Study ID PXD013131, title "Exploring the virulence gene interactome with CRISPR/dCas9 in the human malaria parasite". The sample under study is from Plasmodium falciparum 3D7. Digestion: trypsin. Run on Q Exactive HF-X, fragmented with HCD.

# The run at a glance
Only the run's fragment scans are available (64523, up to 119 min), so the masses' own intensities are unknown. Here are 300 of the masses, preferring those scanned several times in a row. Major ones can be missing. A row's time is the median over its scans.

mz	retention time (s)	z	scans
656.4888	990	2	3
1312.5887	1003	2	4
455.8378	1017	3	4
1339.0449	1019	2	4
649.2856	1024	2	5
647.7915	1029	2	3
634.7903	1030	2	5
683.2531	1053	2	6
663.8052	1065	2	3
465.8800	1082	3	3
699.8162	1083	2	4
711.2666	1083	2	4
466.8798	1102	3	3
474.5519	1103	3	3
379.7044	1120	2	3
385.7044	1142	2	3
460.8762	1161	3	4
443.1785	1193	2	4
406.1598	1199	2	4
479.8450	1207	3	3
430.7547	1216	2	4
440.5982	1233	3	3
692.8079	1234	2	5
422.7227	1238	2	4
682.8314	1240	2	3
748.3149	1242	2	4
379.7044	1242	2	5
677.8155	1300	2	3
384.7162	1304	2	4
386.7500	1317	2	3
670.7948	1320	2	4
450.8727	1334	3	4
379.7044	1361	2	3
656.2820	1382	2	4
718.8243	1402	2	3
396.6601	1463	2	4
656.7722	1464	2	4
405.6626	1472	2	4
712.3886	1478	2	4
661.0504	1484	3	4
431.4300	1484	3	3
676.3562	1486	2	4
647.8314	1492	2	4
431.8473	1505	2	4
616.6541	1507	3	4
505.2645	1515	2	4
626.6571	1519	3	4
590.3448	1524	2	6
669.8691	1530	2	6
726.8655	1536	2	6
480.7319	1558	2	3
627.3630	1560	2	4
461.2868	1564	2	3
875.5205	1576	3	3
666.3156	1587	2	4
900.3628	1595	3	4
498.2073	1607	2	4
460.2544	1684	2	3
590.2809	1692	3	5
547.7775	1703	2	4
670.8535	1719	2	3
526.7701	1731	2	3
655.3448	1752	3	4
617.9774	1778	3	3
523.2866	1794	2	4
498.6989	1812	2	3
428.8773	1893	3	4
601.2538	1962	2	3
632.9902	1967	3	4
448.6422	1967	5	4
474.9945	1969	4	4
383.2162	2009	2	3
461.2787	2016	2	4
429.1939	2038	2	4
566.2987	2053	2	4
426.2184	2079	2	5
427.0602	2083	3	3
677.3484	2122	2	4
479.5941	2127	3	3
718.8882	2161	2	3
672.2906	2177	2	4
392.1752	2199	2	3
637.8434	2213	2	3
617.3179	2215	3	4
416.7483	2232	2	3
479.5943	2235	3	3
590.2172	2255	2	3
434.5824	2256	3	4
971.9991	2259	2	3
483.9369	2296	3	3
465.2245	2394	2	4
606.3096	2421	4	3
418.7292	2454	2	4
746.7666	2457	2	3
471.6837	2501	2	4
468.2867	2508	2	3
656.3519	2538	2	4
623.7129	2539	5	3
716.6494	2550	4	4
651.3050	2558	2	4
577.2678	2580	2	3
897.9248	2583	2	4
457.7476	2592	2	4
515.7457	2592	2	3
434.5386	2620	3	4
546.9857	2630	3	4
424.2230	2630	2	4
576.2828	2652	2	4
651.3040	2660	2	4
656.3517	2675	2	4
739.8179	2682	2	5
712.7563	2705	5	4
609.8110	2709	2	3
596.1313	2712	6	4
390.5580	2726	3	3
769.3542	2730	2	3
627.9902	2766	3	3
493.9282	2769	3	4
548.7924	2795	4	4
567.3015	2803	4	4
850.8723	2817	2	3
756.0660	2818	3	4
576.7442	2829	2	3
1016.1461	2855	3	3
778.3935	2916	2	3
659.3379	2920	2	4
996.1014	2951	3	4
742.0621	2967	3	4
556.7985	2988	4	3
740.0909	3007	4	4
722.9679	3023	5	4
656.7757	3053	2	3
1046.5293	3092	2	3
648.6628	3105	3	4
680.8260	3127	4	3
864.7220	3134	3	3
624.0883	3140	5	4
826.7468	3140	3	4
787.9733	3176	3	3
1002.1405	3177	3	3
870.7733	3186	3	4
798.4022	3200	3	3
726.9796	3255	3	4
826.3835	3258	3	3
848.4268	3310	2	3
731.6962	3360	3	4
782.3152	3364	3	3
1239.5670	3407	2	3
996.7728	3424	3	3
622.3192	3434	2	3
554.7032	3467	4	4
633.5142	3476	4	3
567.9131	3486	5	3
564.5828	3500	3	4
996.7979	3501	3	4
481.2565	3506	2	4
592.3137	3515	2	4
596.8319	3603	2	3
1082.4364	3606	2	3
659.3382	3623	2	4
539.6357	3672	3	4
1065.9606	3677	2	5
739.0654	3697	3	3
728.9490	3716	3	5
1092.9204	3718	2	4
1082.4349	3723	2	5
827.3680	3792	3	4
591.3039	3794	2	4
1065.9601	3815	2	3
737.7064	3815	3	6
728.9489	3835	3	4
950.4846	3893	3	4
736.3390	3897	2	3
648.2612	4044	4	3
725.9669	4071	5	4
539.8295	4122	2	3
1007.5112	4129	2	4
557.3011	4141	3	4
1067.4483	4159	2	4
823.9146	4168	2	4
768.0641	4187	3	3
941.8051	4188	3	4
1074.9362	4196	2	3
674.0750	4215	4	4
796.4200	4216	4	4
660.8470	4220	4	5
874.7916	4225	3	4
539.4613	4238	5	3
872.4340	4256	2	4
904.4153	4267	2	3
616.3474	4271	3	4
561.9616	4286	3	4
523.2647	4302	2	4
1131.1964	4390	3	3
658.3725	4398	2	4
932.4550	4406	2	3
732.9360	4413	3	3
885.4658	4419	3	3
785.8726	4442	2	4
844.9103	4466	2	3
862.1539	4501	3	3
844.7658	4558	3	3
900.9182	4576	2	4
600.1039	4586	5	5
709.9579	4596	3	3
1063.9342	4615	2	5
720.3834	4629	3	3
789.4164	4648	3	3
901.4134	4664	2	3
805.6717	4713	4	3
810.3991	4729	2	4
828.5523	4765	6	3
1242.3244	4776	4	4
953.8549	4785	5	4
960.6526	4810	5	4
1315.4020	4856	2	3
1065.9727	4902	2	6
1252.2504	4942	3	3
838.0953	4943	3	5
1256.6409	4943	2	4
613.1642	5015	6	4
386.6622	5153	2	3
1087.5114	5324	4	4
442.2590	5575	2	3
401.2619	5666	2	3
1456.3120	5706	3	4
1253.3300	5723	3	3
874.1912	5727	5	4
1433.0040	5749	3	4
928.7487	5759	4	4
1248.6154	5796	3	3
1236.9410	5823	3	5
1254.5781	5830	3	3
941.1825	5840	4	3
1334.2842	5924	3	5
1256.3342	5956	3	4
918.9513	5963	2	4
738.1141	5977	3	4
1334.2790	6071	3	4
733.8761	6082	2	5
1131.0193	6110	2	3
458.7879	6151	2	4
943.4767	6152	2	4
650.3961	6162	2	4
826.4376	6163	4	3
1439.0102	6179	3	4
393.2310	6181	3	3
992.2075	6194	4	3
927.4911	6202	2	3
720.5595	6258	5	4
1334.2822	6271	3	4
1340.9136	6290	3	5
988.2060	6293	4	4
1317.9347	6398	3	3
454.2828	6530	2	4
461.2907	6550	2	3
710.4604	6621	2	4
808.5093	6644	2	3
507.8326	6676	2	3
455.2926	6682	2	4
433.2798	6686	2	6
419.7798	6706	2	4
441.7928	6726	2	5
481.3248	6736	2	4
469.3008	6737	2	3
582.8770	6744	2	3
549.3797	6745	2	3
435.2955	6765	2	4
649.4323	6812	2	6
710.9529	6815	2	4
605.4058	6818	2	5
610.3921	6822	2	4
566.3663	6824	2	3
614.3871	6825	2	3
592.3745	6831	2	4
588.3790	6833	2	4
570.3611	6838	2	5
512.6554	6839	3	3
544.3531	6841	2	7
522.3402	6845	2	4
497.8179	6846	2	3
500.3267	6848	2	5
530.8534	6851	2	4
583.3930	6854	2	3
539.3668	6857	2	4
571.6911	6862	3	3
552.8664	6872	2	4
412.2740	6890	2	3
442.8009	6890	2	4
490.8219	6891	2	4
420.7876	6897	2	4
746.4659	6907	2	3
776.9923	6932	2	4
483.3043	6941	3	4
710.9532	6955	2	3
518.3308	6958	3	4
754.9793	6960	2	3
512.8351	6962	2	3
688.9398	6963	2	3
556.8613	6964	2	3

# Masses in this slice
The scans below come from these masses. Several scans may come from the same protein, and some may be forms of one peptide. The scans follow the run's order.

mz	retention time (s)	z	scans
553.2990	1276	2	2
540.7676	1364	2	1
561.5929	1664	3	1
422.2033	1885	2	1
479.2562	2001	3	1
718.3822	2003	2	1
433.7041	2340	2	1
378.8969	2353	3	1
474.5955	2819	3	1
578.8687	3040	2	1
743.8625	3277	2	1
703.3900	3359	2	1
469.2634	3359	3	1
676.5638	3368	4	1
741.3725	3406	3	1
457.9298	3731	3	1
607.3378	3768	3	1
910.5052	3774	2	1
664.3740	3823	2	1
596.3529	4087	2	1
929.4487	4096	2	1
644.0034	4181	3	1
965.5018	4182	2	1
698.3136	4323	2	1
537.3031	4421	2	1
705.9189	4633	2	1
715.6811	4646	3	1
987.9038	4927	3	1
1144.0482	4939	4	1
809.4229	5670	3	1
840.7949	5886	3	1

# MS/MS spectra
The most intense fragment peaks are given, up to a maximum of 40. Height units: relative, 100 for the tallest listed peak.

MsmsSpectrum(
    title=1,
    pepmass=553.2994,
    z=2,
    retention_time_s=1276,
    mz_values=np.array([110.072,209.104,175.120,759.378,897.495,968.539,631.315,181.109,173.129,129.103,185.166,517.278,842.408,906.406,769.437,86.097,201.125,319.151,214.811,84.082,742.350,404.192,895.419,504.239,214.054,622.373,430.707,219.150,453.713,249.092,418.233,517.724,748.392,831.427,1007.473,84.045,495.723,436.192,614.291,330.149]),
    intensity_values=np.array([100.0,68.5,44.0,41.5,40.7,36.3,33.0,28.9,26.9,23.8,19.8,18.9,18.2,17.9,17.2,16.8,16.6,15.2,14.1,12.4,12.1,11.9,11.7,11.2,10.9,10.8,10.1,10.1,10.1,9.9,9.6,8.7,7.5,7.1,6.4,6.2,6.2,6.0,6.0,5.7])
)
Putative peptide: HAQFYVGKR, 99%
Explained peaks:
- y1, 175.120
- y5, 622.373
- y6, 769.437
- y7, 897.495
- y8, 968.539
- b2, 209.104
- b3-H2O, 319.151
- a2, 181.109
- imm Q-NH3, 84.045
- imm K-NH3, 84.082
- imm H, 110.072
Further peaks fit a co-eluting peptide: VTM[Oxidation]QNLNDR, charge 2, m/z 553.77; its peaks: b2 201.125, y3 404.192, y4 517.278, y5 631.315, y6 759.378, y7 906.406

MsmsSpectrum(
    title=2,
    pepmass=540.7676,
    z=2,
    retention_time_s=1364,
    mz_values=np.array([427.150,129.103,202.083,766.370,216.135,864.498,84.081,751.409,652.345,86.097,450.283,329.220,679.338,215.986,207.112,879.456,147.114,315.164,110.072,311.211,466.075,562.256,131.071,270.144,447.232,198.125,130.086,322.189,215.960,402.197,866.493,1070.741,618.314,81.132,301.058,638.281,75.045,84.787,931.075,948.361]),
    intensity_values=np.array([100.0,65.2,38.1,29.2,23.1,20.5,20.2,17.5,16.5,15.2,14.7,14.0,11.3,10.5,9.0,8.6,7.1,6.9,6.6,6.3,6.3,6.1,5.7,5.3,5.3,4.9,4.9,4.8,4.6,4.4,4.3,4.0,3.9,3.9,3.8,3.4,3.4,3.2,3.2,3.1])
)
Putative peptide: SNLSMMNRK, 70%
Explained peaks:
- y1, 147.114
- y5, 679.338
- y6, 766.370
- y7, 879.456
- b2, 202.083
- b3, 315.164
- b4, 402.197
- y1-H2O, 129.103
- y1-NH3, 130.086
- imm K-NH3, 84.081
- imm L/I, 86.097

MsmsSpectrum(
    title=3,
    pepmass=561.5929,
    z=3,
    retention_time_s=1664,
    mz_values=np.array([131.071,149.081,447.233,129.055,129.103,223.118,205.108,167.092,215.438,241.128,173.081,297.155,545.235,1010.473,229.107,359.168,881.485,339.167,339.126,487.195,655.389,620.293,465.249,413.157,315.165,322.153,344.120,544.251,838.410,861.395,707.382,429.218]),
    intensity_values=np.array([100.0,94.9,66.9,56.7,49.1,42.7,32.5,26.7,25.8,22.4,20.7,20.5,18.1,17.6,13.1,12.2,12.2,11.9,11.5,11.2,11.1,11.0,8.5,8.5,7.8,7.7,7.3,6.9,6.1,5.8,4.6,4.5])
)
Putative peptide: NNDVTQGDMNKGFNK as its M+1 isotope, 90%
Explained peaks:
- y4, 465.249
- y6, 707.382
- y9, 1010.473
- y11++, 620.293
- b3, 344.120
- y1-H2O, 129.103
- y4-H2O, 447.233

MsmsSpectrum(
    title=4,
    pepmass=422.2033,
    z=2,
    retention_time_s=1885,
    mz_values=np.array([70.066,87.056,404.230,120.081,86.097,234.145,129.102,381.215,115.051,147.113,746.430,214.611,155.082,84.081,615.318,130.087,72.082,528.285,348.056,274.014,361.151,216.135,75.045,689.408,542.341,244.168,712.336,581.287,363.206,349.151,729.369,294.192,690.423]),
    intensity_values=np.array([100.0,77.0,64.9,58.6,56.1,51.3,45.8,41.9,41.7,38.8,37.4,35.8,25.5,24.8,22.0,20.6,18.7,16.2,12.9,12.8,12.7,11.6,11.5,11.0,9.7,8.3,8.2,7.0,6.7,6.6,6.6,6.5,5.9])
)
Putative peptide: GGNSFFSK, 99%
Explained peaks:
- y1, 147.113
- y2, 234.145
- y3, 381.215
- y4, 528.285
- y5, 615.318
- b2, 115.051
- y1-H2O, 129.102
- y1-NH3, 130.087
- y2-H2O, 216.135
- y3-H2O, 363.206
- y6-NH3, 712.336
- a2, 87.056
- internal NSF, 349.151
- imm K-NH3, 84.081
- imm F, 120.081

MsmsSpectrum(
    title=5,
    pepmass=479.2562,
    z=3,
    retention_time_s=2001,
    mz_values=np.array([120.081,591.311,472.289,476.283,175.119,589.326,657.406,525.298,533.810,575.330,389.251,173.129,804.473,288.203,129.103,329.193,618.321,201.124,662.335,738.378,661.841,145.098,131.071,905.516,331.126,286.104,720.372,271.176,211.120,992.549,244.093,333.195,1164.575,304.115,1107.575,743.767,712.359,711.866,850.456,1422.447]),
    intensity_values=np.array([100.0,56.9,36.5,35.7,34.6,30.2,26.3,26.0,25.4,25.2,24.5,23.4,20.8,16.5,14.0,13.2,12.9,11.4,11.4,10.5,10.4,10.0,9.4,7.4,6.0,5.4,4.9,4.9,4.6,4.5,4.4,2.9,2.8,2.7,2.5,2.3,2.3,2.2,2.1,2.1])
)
Putative peptide: LSAGDSTFGKPTVR, 99%
Explained peaks:
- y1, 175.119
- y4, 472.289
- y6, 657.406
- y7, 804.473
- y8, 905.516
- y9, 992.549
- y10, 1107.575
- y12++, 618.321
- y13++, 661.841
- b2, 201.124
- a2, 173.129
- internal AGD, 244.093
- internal DST-H2O, 286.104
- internal DST, 304.115
- internal SAGD, 331.126
- internal FGK, 333.195
- imm F, 120.081

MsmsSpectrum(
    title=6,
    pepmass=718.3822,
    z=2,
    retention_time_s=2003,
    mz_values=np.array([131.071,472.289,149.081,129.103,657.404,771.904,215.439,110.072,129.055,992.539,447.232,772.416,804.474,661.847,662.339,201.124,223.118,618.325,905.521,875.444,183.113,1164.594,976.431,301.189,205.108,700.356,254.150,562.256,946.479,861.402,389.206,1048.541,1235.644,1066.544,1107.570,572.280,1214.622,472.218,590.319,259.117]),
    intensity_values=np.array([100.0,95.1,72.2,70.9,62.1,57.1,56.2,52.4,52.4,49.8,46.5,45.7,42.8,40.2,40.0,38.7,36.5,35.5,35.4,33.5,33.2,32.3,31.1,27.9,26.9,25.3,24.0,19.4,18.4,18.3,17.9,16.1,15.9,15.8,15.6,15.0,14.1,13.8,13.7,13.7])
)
The same neutral mass as scan 5, in a different charge state and at about the same time. The peaks in common include that scan's y4, y6, y7, y8, y9, y10, y12++ and y13++.
Putative peptide: LSAGDSTFGKPTVR, 99%
Explained peaks:
- y4, 472.289
- y6, 657.404
- y7, 804.474
- y8, 905.521
- y9, 992.539
- y10, 1107.570
- y11, 1164.594
- y12, 1235.644
- y12++, 618.325
- y13++, 661.847
- b2, 201.124
- b2-H2O, 183.113
- b3-H2O, 254.150
- b10-H2O, 946.479

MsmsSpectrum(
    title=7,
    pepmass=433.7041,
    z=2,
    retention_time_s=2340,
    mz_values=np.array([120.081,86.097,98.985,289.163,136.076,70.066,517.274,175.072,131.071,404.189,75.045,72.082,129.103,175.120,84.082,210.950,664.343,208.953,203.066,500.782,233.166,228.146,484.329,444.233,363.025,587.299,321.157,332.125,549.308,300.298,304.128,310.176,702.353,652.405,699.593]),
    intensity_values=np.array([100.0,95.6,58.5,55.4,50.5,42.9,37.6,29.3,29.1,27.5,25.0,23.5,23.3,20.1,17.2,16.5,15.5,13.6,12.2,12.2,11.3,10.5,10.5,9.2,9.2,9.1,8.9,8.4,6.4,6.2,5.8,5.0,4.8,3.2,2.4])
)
Putative peptide: DSFLDNR, 99%
Explained peaks:
- y1, 175.120
- y2, 289.163
- y3, 404.189
- y4, 517.274
- y5, 664.343
- b2, 203.066
- b3-H2O, 332.125
- a2, 175.072
- imm L/I, 86.097
- imm F, 120.081

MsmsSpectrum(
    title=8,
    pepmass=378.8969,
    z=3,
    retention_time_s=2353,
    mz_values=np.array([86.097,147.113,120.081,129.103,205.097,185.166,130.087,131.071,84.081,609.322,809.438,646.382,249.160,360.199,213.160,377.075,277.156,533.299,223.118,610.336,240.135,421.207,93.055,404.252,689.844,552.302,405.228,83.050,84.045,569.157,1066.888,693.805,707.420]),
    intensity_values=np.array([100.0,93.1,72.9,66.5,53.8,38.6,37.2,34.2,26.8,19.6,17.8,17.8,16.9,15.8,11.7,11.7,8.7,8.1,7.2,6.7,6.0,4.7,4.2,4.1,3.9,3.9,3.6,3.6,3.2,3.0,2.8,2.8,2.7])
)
Putative peptide: LVLYLEKEK, 99%
Explained peaks:
- y1, 147.113
- y3, 404.252
- y4, 533.299
- y5, 646.382
- y6, 809.438
- y6++, 405.228
- b2, 213.160
- y1-H2O, 129.103
- y1-NH3, 130.087
- a2, 185.166
- internal LY-CO, 249.160
- internal LY, 277.156
- imm E-H2O, 84.045
- imm K-NH3, 84.081
- imm L/I, 86.097

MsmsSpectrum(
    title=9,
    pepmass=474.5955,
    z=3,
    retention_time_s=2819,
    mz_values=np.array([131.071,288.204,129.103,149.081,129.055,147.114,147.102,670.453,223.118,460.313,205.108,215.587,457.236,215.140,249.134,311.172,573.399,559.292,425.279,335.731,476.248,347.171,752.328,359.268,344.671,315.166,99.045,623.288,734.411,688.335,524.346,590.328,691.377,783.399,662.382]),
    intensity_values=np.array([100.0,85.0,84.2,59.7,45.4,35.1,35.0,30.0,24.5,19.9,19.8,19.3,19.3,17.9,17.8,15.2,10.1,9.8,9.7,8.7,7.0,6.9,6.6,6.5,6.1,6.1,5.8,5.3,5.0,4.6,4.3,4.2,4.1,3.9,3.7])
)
Putative peptide: AKEFM[Oxidation]EPLTLVK, 99%
Explained peaks:
- y1, 147.114
- y3, 359.268
- y4, 460.313
- y5, 573.399
- y6, 670.453
- y6++, 335.731
- b4, 476.248
- b5, 623.288
- b6, 752.328
- y1-H2O, 129.103
- b3-H2O, 311.172
- b5-CH4SO, 559.292
- b6-CH4SO, 688.335

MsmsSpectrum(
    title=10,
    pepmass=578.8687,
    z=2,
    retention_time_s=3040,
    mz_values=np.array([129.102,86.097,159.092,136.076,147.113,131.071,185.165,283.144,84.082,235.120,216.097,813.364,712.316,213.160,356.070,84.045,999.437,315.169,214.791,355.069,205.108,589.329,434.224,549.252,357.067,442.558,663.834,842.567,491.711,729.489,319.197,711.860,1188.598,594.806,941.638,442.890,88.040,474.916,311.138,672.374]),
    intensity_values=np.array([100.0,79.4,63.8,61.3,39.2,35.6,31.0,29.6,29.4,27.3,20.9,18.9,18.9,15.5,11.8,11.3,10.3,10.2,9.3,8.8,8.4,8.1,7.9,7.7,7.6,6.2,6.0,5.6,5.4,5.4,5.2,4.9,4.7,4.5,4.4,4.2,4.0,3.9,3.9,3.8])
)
Putative peptide: TNVIKDIILK, 90%
Explained peaks:
- y1, 147.113
- y6, 729.489
- y7, 842.567
- y8, 941.638
- b2, 216.097
- b3, 315.169
- y1-H2O, 129.102
- imm K-NH3, 84.082
- imm L/I, 86.097
- imm D, 88.040

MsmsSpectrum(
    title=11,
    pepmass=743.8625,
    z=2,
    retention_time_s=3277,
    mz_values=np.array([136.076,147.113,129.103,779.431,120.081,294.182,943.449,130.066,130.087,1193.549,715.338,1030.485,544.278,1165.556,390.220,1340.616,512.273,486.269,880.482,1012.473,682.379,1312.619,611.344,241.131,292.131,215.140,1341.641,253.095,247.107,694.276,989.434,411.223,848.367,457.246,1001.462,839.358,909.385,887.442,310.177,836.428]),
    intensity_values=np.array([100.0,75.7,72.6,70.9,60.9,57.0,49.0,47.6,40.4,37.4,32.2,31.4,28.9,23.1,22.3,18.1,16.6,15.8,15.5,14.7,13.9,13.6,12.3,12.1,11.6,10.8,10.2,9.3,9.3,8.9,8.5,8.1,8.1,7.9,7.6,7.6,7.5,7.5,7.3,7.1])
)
Putative peptide: TRLDNDLDSYFK, 99%
Explained peaks:
- y1, 147.113
- y2, 294.182
- y3, 457.246
- y4, 544.278
- y8, 1001.462
- b4, 486.269
- b6, 715.338
- b8, 943.449
- b9, 1030.485
- b10, 1193.549
- b11, 1340.616
- y1-H2O, 129.103
- y1-NH3, 130.087
- b2-NH3, 241.131
- b9-H2O, 1012.473
- a10, 1165.556
- a11, 1312.619
- imm F, 120.081
- imm Y, 136.076

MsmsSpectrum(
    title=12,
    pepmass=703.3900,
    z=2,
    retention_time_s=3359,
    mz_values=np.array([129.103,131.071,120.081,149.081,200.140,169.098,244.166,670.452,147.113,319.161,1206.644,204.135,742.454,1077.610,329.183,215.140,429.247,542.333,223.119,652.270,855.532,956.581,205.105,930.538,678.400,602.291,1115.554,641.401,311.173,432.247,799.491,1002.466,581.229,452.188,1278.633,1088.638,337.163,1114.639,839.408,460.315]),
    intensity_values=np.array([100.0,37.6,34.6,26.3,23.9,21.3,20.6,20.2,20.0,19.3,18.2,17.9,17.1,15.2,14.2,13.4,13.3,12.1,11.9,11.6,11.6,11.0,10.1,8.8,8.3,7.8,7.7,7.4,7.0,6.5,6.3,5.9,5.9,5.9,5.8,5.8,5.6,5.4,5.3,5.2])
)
Relative to scan 9, this peptide measures about 16.00 Da lighter. The peaks in common include scan 9's y1, y4 and y6.
Putative peptide: AKEFMEPLTLVK, 99%
Explained peaks:
- y1, 147.113
- y4, 460.315
- y6, 670.452
- y7, 799.491
- y8, 930.538
- y9, 1077.610
- y10, 1206.644
- b2, 200.140
- b3, 329.183
- y1-H2O, 129.103
- b3-H2O, 311.173
- imm F, 120.081

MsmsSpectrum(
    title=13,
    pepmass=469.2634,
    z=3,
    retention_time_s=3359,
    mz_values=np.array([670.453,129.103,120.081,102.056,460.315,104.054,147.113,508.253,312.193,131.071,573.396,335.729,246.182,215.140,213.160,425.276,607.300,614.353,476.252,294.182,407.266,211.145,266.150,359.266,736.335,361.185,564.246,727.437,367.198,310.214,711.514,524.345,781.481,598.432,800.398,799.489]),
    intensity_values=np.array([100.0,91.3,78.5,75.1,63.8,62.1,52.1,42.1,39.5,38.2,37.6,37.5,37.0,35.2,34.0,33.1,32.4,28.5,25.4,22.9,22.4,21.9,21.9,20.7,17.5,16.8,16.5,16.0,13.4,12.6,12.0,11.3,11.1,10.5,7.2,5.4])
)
The same neutral mass as scan 12, in a different charge state and at about the same time. The peaks in common include scan 12's y1, y4, y6 and y7.
Putative peptide: AKEFMEPLTLVK, 99%
Explained peaks:
- y1, 147.113
- y2, 246.182
- y3, 359.266
- y4, 460.315
- y5, 573.396
- y6, 670.453
- y6++, 335.729
- y7, 799.489
- b4, 476.252
- b6, 736.335
- y1-H2O, 129.103
- y7-H2O, 781.481
- internal PL, 211.145
- internal LV, 213.160
- internal LT, 215.140
- internal PLT-H2O, 294.182
- internal PLT, 312.193
- internal PLTL, 425.276
- internal PLTLV, 524.345
- imm E, 102.056
- imm M, 104.054
- imm F, 120.081

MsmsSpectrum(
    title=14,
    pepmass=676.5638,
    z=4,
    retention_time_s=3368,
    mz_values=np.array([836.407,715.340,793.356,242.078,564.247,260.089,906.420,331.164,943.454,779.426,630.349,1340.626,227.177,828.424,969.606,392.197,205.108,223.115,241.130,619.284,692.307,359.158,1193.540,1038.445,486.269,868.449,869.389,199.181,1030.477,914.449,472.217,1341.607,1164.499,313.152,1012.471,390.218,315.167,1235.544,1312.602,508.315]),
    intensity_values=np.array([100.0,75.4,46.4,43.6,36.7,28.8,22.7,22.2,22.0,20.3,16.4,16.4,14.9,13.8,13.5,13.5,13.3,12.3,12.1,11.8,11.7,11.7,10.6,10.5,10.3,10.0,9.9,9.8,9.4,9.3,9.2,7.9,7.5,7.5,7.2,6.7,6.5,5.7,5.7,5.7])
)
Relative to scan 11, this peptide measures about 1216.52 Da heavier. Shared peaks include that scan's b4, b6, b8, b9, b10 and b11.
Putative peptide: TRLDNDLDSYFKNNDVTQGDMNK, 99%
Explained peaks:
- y3, 392.197
- y5, 564.247
- y6, 692.307
- y7, 793.356
- y11, 1235.544
- b4, 486.269
- b6, 715.340
- b7, 828.424
- b8, 943.454
- b9, 1030.477
- b10, 1193.540
- b11, 1340.626
- b15++, 906.420
- b2-NH3, 241.130
- b9-H2O, 1012.471
- internal FKN, 390.218
- internal KNND, 472.217

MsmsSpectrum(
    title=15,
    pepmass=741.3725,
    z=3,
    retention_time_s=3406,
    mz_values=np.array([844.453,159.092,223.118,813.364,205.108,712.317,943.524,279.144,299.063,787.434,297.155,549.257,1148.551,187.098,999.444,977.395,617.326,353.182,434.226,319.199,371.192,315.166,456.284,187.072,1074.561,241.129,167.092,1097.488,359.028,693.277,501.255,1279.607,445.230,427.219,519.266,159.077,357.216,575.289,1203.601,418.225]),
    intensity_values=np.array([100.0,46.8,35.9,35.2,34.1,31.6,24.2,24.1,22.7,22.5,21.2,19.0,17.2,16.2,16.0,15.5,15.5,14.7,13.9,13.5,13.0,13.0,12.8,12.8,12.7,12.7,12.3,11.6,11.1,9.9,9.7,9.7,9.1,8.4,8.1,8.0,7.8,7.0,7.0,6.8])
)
Putative peptide: VEKVPDSTYEMVGGLDQQVK, 90%
Explained peaks:
- y5, 617.326
- y7, 787.434
- y8, 844.453
- y9, 943.524
- y10, 1074.561
- y11, 1203.601
- b3, 357.216
- b4, 456.284
- b10, 1148.551
- b11, 1279.607
- b9-H2O++, 501.255
- internal PDSTYE, 693.277

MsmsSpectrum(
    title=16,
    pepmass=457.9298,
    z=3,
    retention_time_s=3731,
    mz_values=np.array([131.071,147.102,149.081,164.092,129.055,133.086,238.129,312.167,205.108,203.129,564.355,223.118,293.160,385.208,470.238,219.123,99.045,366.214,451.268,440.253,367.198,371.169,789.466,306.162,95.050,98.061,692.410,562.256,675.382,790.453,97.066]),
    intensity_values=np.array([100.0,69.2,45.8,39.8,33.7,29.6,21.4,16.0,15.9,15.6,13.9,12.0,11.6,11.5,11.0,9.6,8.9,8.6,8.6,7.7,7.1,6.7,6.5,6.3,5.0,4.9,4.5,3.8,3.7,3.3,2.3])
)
Putative peptide: NQQVLPQLYIR, 90%
Explained peaks:
- y3, 451.268
- y4, 564.355
- y5, 692.410
- y6, 789.466
- b3, 371.169
- b4, 470.238
- y5-NH3, 675.382

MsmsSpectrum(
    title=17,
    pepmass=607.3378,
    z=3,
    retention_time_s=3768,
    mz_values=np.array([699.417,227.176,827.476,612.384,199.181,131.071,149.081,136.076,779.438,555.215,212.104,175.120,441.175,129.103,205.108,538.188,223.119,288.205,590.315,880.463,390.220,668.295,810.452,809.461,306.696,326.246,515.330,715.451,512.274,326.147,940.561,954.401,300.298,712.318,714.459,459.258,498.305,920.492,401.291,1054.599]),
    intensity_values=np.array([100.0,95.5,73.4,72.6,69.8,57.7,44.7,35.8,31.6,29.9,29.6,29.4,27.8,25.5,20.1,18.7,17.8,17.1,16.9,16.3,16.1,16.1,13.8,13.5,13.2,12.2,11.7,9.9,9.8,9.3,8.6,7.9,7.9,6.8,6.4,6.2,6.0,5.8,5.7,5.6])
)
Putative peptide: ILVPNNDNIQSPNIIR, 99%
Explained peaks:
- y1, 175.120
- y2, 288.205
- y3, 401.291
- y4, 515.330
- y5, 612.384
- y5++, 306.696
- y6, 699.417
- y7, 827.476
- y8, 940.561
- y9, 1054.599
- b2, 227.176
- b3, 326.246
- b8, 880.463
- y4-NH3, 498.305
- y7-H2O, 809.461
- y7-NH3, 810.452
- a2, 199.181
- internal PN, 212.104
- internal PNN, 326.147
- internal PNND, 441.175
- internal PNNDN, 555.215

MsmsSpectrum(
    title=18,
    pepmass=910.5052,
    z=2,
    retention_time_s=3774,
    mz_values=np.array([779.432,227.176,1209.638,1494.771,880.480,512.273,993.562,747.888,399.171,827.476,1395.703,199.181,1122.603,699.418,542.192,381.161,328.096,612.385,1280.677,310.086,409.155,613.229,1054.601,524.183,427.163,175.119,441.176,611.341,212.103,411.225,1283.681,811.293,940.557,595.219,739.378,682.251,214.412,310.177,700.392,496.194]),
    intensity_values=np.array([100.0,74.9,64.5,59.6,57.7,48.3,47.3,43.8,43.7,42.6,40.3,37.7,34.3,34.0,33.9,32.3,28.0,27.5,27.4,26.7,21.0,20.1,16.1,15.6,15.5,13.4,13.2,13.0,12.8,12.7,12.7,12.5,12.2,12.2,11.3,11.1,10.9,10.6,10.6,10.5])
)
Same neutral mass as scan 17, at another charge and at about the same time. The peaks in common include scan 17's b2, y1, y5, y6, y7, y8 and y9.
Putative peptide: ILVPNNDNIQSPNIIR, 99%
Explained peaks:
- y1, 175.119
- y5, 612.385
- y6, 699.418
- y7, 827.476
- y8, 940.557
- y9, 1054.601
- y11, 1283.681
- y13, 1494.771
- y13++, 747.888
- b2, 227.176
- y13-NH3++, 739.378
- a2, 199.181
- internal PNND, 441.176

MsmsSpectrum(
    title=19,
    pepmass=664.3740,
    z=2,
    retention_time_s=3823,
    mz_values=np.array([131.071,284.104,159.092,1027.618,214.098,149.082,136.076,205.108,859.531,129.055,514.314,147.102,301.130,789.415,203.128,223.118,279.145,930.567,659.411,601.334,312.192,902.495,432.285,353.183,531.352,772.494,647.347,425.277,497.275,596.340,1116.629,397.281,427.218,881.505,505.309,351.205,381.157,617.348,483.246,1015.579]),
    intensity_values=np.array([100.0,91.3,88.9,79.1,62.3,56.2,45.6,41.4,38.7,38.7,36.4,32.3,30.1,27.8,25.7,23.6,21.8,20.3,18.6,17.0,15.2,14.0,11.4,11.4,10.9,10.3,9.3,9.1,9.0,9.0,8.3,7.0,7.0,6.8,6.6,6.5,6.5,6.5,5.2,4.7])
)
Putative peptide: WNPASIQVTLAK, 99%
Explained peaks:
- y4, 432.285
- y5, 531.352
- y6, 659.411
- y7, 772.494
- y8, 859.531
- y9, 930.567
- y10, 1027.618
- y10++, 514.314
- b2, 301.130
- y10-H2O++, 505.309
- b2-NH3, 284.104
- b3-NH3, 381.157
- internal PASIQ, 497.275
- internal PASIQV, 596.340
- imm W, 159.092

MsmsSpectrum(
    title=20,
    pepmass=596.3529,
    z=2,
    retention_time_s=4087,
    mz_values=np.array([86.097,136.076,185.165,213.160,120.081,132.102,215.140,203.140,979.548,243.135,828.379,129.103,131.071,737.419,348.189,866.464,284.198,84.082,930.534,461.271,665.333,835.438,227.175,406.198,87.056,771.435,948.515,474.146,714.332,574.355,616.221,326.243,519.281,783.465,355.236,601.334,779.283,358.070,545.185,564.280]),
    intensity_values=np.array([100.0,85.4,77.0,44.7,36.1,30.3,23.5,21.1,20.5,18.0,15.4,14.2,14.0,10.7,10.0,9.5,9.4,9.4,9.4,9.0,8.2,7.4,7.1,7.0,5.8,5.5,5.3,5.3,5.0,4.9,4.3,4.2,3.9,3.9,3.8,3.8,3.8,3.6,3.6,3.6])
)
Putative peptide: VILEYIINSK, 99%
Explained peaks:
- y3, 348.189
- y4, 461.271
- y5, 574.355
- y6, 737.419
- y7, 866.464
- y8, 979.548
- b2, 213.160
- b3, 326.243
- y1-H2O, 129.103
- a2, 185.165
- internal LE-CO, 215.140
- internal IL, 227.175
- internal LE, 243.135
- internal LEY, 406.198
- internal ILEY, 519.281
- imm K-NH3, 84.082
- imm L/I, 86.097
- imm N, 87.056
- imm Y, 136.076

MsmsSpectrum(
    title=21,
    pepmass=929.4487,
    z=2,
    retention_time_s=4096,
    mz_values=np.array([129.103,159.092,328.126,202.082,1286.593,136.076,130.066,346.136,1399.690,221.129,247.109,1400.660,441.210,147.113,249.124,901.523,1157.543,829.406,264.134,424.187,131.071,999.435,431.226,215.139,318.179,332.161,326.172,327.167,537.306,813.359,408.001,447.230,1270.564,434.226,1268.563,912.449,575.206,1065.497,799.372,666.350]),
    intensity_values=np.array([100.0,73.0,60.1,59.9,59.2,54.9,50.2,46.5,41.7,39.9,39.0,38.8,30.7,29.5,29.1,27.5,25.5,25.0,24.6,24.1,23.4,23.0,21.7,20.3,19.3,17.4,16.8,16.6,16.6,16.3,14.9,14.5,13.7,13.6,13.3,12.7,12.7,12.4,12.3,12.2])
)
Putative peptide: NSGSIIENDVYENYLK, 99%
Explained peaks:
- y1, 147.113
- y4, 537.306
- y5, 666.350
- y6, 829.406
- y9, 1157.543
- y10, 1286.593
- y11, 1399.690
- b2, 202.082
- b4, 346.136
- y1-H2O, 129.103
- y10-H2O, 1268.563
- b4-H2O, 328.126
- b5-H2O, 441.210
- imm Y, 136.076

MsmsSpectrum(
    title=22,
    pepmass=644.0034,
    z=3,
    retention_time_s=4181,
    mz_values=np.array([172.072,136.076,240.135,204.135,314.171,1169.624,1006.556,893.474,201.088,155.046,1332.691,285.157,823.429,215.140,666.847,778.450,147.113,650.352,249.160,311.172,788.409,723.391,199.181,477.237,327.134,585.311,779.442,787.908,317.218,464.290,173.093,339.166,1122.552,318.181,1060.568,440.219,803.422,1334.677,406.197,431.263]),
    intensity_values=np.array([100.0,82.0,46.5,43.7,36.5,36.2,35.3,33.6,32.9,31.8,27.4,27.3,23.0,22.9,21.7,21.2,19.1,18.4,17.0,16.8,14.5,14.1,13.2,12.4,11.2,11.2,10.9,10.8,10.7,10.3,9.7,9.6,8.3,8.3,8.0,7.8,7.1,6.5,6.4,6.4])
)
Putative peptide: GNIAEIYYLDKGEFLGK, 99%
Explained peaks:
- y1, 147.113
- y2, 204.135
- y3, 317.218
- y4, 464.290
- y6, 650.352
- y7, 778.450
- y8, 893.474
- y9, 1006.556
- y10, 1169.624
- y10++, 585.311
- y11, 1332.691
- y11++, 666.847
- y12++, 723.391
- y13++, 787.908
- y14++, 823.429
- b2, 172.072
- b3, 285.157
- b2-NH3, 155.046
- b4-NH3, 339.166
- internal AE-CO, 173.093
- internal AE, 201.088
- internal IAE, 314.171
- internal FLG, 318.181
- internal YY, 327.134
- internal EIY, 406.197
- internal IYY, 440.219
- internal AEIY, 477.237
- imm Y, 136.076
- y13++ isotope, 788.409

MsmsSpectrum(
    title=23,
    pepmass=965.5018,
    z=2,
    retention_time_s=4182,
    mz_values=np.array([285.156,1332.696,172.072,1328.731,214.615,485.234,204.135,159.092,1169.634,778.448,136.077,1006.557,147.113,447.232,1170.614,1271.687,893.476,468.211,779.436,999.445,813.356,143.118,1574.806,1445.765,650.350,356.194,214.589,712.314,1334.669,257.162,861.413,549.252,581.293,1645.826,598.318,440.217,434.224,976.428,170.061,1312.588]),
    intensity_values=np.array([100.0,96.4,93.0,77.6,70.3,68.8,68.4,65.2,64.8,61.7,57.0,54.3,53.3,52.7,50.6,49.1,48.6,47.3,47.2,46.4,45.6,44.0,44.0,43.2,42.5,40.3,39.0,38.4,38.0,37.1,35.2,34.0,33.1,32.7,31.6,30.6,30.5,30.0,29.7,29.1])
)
The same neutral mass as scan 22, at another charge and at about the same time. Shared peaks include scan 22's y1, y2, y6, y7, y8, y9, y10 and y11.
Putative peptide: GNIAEIYYLDKGEFLGK, 99%
Explained peaks:
- y1, 147.113
- y2, 204.135
- y6, 650.350
- y7, 778.448
- y8, 893.476
- y8++, 447.232
- y9, 1006.557
- y10, 1169.634
- y11, 1332.696
- y12, 1445.765
- y13, 1574.806
- y14, 1645.826
- b2, 172.072
- b3, 285.156
- b4, 356.194
- b5, 485.234
- b6, 598.318
- b5-NH3, 468.211
- b6-NH3, 581.293
- a3, 257.162
- internal IYY, 440.217
- imm Y, 136.077

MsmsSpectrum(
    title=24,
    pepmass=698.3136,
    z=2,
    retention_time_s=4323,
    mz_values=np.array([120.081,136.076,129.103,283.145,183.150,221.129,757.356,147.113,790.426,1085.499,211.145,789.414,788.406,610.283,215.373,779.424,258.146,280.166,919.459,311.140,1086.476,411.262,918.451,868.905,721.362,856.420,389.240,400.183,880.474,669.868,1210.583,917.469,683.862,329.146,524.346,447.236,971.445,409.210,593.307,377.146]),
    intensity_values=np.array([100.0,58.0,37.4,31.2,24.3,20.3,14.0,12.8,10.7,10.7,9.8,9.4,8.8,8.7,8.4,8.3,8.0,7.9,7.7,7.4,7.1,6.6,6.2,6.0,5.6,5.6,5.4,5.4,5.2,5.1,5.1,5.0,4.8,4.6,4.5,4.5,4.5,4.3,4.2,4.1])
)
Putative peptide: YFNDVFSNFDK, 99%
Explained peaks:
- y1, 147.113
- y3, 409.210
- y5, 610.283
- y6, 757.356
- y7, 856.420
- y8, 971.445
- y9, 1085.499
- b2, 311.140
- y1-H2O, 129.103
- a2, 283.145
- internal NDV, 329.146
- internal FND, 377.146
- imm F, 120.081
- imm Y, 136.076

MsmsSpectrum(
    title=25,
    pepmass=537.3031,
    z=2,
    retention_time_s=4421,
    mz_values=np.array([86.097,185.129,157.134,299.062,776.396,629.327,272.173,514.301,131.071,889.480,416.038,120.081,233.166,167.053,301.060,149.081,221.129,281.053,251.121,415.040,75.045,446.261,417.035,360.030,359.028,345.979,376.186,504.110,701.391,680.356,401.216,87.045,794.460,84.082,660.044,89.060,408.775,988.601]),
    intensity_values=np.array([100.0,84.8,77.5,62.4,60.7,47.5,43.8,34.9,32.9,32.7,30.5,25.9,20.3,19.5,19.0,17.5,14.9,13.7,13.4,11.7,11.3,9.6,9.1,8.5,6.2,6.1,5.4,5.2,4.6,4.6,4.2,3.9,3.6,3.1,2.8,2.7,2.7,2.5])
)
Putative peptide: ALLFDLEPR, 99%
Explained peaks:
- y2, 272.173
- y3, 401.216
- y4, 514.301
- y5, 629.327
- y6, 776.396
- y7, 889.480
- b2, 185.129
- a2, 157.134
- internal LFD, 376.186
- imm L/I, 86.097
- imm F, 120.081

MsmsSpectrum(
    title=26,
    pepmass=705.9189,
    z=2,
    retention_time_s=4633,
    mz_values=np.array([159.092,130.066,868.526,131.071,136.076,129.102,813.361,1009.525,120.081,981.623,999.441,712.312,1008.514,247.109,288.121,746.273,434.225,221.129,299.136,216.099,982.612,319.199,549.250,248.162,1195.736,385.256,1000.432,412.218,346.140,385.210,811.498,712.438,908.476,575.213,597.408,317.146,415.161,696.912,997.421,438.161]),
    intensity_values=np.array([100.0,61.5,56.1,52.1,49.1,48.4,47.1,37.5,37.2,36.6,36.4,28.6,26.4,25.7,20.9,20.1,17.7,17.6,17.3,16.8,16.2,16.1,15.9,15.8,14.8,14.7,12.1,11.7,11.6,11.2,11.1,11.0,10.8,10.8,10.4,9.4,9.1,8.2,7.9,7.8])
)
Putative peptide: QSTIIGVDLVPIR, 99%
Explained peaks:
- y3, 385.256
- y5, 597.408
- y6, 712.438
- y7, 811.498
- y8, 868.526
- y9, 981.623
- y11, 1195.736
- b2, 216.099
- b3, 317.146
- b3-H2O, 299.136
- b4-H2O, 412.218
- precursor-H2O++, 696.912
- internal IGVD, 385.210

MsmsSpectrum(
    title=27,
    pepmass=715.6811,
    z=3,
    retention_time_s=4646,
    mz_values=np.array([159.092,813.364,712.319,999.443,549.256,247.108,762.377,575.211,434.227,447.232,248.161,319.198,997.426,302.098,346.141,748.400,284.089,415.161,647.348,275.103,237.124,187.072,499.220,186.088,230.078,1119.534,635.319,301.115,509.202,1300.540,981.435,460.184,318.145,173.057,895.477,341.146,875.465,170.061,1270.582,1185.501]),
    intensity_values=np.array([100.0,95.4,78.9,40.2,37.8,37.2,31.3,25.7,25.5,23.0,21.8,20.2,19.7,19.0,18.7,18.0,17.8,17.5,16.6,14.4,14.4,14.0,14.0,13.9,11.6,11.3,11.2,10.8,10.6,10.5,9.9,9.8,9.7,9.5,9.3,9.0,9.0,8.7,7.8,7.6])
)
Putative peptide: EHAPSIIFMDEIDSIGSQR, 90%
Explained peaks:
- y4, 447.232
- y6, 647.348
- y7, 762.377
- y8, 875.465
- y10, 1119.534
- b6, 635.319
- b7, 748.400
- b8, 895.477
- b11, 1270.582

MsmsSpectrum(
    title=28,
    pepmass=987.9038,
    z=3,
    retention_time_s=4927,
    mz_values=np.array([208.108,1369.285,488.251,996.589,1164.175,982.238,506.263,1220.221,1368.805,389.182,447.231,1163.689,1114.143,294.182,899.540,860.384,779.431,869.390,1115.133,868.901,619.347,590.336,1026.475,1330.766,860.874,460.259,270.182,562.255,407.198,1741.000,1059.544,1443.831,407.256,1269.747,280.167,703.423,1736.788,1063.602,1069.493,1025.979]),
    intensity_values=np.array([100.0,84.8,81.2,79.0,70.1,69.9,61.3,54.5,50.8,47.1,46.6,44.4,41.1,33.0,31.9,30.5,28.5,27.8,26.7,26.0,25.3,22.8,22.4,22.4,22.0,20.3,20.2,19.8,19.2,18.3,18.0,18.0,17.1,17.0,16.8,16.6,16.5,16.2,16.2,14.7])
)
Putative peptide: QPPTVIVTNEPRPPLVINPPPANIIFK, 90%
Explained peaks:
- y2, 294.182
- y8, 899.540
- y9, 996.589
- y19++, 1063.602
- y20++, 1114.143
- y21++, 1163.689
- y22++, 1220.221
- y23++, 1269.747
- y25++, 1368.805
- b2-H2O, 208.108
- b4-NH3, 407.198
- b5-NH3, 506.263
- b6-NH3, 619.347
- precursor-NH3+++, 982.238
- internal PPPANI, 590.336

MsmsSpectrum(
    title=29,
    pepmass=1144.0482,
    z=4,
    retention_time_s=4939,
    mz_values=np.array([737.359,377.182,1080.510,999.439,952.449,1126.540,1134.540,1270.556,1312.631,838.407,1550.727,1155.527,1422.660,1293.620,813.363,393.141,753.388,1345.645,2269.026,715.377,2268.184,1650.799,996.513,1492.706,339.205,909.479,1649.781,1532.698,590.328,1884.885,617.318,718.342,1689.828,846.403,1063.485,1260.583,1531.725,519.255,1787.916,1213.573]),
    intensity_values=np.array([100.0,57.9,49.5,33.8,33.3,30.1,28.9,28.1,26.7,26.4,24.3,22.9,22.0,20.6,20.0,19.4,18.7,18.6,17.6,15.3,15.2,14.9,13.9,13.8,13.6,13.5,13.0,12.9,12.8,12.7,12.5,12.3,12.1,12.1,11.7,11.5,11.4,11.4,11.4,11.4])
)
Putative peptide: NYVPQIAQNTMTNNVVQQYVPSTTTMVQENVQNTPSSQYR, 90%
Explained peaks:
- y6, 737.359
- y7, 838.407
- y8, 952.449
- y9, 1080.510
- y11, 1293.620
- y12, 1422.660
- y13, 1550.727
- y14, 1649.781
- y20++, 1134.540
- b3, 377.182
- b6, 715.377
- y9-NH3, 1063.485
- y13-H2O, 1532.698
- internal PQI, 339.205
- internal VQQY, 519.255

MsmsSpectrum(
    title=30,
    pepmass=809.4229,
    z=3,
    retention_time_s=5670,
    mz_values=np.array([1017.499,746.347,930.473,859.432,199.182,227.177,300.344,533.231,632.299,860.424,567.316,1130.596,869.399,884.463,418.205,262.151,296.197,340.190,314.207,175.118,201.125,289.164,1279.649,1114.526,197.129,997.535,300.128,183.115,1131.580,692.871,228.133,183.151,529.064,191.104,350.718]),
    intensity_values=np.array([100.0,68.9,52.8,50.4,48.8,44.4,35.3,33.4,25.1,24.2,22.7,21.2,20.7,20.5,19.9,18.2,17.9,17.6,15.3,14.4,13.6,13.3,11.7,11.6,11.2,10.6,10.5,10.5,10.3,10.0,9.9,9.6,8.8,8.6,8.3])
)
Putative peptide: ILSVDGIGEIANNLSALNVDENR, 99%
Explained peaks:
- y1, 175.118
- y2, 289.164
- y3, 418.205
- y4, 533.231
- y5, 632.299
- y6, 746.347
- y7, 859.432
- y8, 930.473
- y9, 1017.499
- y10, 1130.596
- b2, 227.177
- b3, 314.207
- b9, 884.463
- b3-H2O, 296.197
- b6-H2O, 567.316
- b13-NH3, 1279.649
- a2, 199.182
- internal LS-H2O, 183.115
- internal LS, 201.125
- internal NL, 228.133

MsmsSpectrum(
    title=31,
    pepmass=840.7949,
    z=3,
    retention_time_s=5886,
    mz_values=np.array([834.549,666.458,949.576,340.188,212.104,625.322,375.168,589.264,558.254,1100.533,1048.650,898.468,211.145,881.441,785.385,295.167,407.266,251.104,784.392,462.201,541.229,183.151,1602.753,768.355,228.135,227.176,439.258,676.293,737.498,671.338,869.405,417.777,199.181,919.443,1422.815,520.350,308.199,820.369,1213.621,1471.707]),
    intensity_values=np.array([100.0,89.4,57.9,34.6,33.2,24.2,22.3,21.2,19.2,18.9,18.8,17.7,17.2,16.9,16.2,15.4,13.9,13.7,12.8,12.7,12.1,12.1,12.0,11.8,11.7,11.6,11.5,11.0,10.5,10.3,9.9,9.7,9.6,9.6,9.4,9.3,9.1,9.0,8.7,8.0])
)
Putative peptide: TNDNLINILSPNYVDPAPPIVLK, 90%
Explained peaks:
- y6, 666.458
- y7, 737.498
- y8, 834.549
- y8++, 417.777
- y9, 949.576
- y10, 1048.650
- y13, 1422.815
- b5, 558.254
- b6, 671.338
- b7, 785.385
- b8, 898.468
- b5-NH3, 541.229
- b7-NH3, 768.355
- b8-NH3, 881.441
- internal PI-CO, 183.151
- internal LI-CO, 199.181
- internal PI, 211.145
- internal PN, 212.104
- internal LI, 227.176
- internal NL, 228.135
- internal PPI, 308.199
- internal PNY, 375.168
- internal PPIV, 407.266
- internal SPNY, 462.201
- internal PPIVL, 520.350
- internal PNYVD, 589.264

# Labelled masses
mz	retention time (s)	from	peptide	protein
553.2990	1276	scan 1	HAQFYVGKR	60S ribosomal protein L35ae, putative (Q8IHT9)
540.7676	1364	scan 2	SNLSMMNRK (uncertain)	FoP domain-containing protein, putative (C0H4F1), if the peptide is right
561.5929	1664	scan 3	NNDVTQGDMNKGFNK as its M+1 isotope	FoP domain-containing protein, putative (C0H4F1)
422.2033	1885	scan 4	GGNSFFSK	FoP domain-containing protein, putative (C0H4F1)
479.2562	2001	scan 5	LSAGDSTFGKPTVR	Pv-fam-g protein (Q8IKS5)
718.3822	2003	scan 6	LSAGDSTFGKPTVR	Pv-fam-g protein (Q8IKS5)
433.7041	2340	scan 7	DSFLDNR	Pv-fam-g protein (Q8IKS5)
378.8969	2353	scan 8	LVLYLEKEK	Kelch protein K13 (Q8IDQ2)
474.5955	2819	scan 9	AKEFM[Oxidation]EPLTLVK	Nucleosome assembly protein (Q8I2W3)
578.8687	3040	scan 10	TNVIKDIILK	hydroxyethylthiazole kinase (Q8I527)
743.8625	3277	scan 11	TRLDNDLDSYFK	FoP domain-containing protein, putative (C0H4F1)
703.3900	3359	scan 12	AKEFMEPLTLVK	Nucleosome assembly protein (Q8I2W3)
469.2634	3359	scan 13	AKEFMEPLTLVK	Nucleosome assembly protein (Q8I2W3)
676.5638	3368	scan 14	TRLDNDLDSYFKNNDVTQGDMNK	FoP domain-containing protein, putative (C0H4F1)
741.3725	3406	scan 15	VEKVPDSTYEMVGGLDQQVK	26S protease regulatory subunit 8, putative (Q8I4U5)
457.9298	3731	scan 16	NQQVLPQLYIR	Pv-fam-g protein (Q8IKS5)
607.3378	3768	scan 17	ILVPNNDNIQSPNIIR	Pv-fam-g protein (Q8IKS5)
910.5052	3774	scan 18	ILVPNNDNIQSPNIIR	Pv-fam-g protein (Q8IKS5)
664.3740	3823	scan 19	WNPASIQVTLAK	Tubulin gamma chain (Q8IAN7)
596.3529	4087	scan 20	VILEYIINSK	PFC0245c
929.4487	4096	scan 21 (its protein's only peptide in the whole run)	NSGSIIENDVYENYLK	PFD0985w (rests on one peptide)
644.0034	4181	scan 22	GNIAEIYYLDKGEFLGK	hydroxyethylthiazole kinase (Q8I527)
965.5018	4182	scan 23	GNIAEIYYLDKGEFLGK	hydroxyethylthiazole kinase (Q8I527)
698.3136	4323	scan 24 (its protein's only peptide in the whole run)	YFNDVFSNFDK	J domain-containing protein (Q8IHU4) (rests on one peptide)
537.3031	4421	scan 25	ALLFDLEPR	Tubulin gamma chain (Q8IAN7)
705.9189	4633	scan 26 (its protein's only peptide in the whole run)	QSTIIGVDLVPIR	Putative rRNA methyltransferase (Q8IDF8) (rests on one peptide)
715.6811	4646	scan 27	EHAPSIIFMDEIDSIGSQR	26S protease regulatory subunit 8, putative (Q8I4U5)
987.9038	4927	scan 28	QPPTVIVTNEPRPPLVINPPPANIIFK	Pv-fam-g protein (Q8IKS5)
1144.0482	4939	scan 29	NYVPQIAQNTMTNNVVQQYVPSTTTMVQENVQNTPSSQYR	Pv-fam-g protein (Q8IKS5)
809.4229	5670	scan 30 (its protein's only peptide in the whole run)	ILSVDGIGEIANNLSALNVDENR	Uncharacterized protein (Q8I4U7) (rests on one peptide)
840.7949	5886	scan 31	TNDNLINILSPNYVDPAPPIVLK	Pv-fam-g protein (Q8IKS5)

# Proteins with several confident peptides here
- Scans 3, 4, 11 and 14: 4 peptides of FoP domain-containing protein, putative (PF3D7_0519700, C0H4F1). These scans cover residues 74-81 and 163-189 of its 192 residues. Scan 2 may belong here too.
- Scans 5, 6, 7, 16, 17, 18, 28, 29 and 31: 7 peptides of Pv-fam-g protein (PF3D7_1455300, Q8IKS5). These scans cover residues 13-26, 168-228, 291-297 and 469-524 of its 610 residues.
- Scans 10, 22 and 23: 2 peptides of hydroxyethylthiazole kinase (PF3D7_1239600, Q8I527). These scans cover residues 130-139 and 147-163 of its 302 residues.
- Scans 15 and 27: 2 peptides of 26S protease regulatory subunit 8, putative (PF3D7_1248900, Q8I4U5). These scans cover residues 170-189 and 270-288 of its 435 residues.
- Scans 19 and 25: 2 peptides of Tubulin gamma chain (PF3D7_0803700, Q8IAN7). These scans cover residues 64-72 and 349-360 of its 452 residues.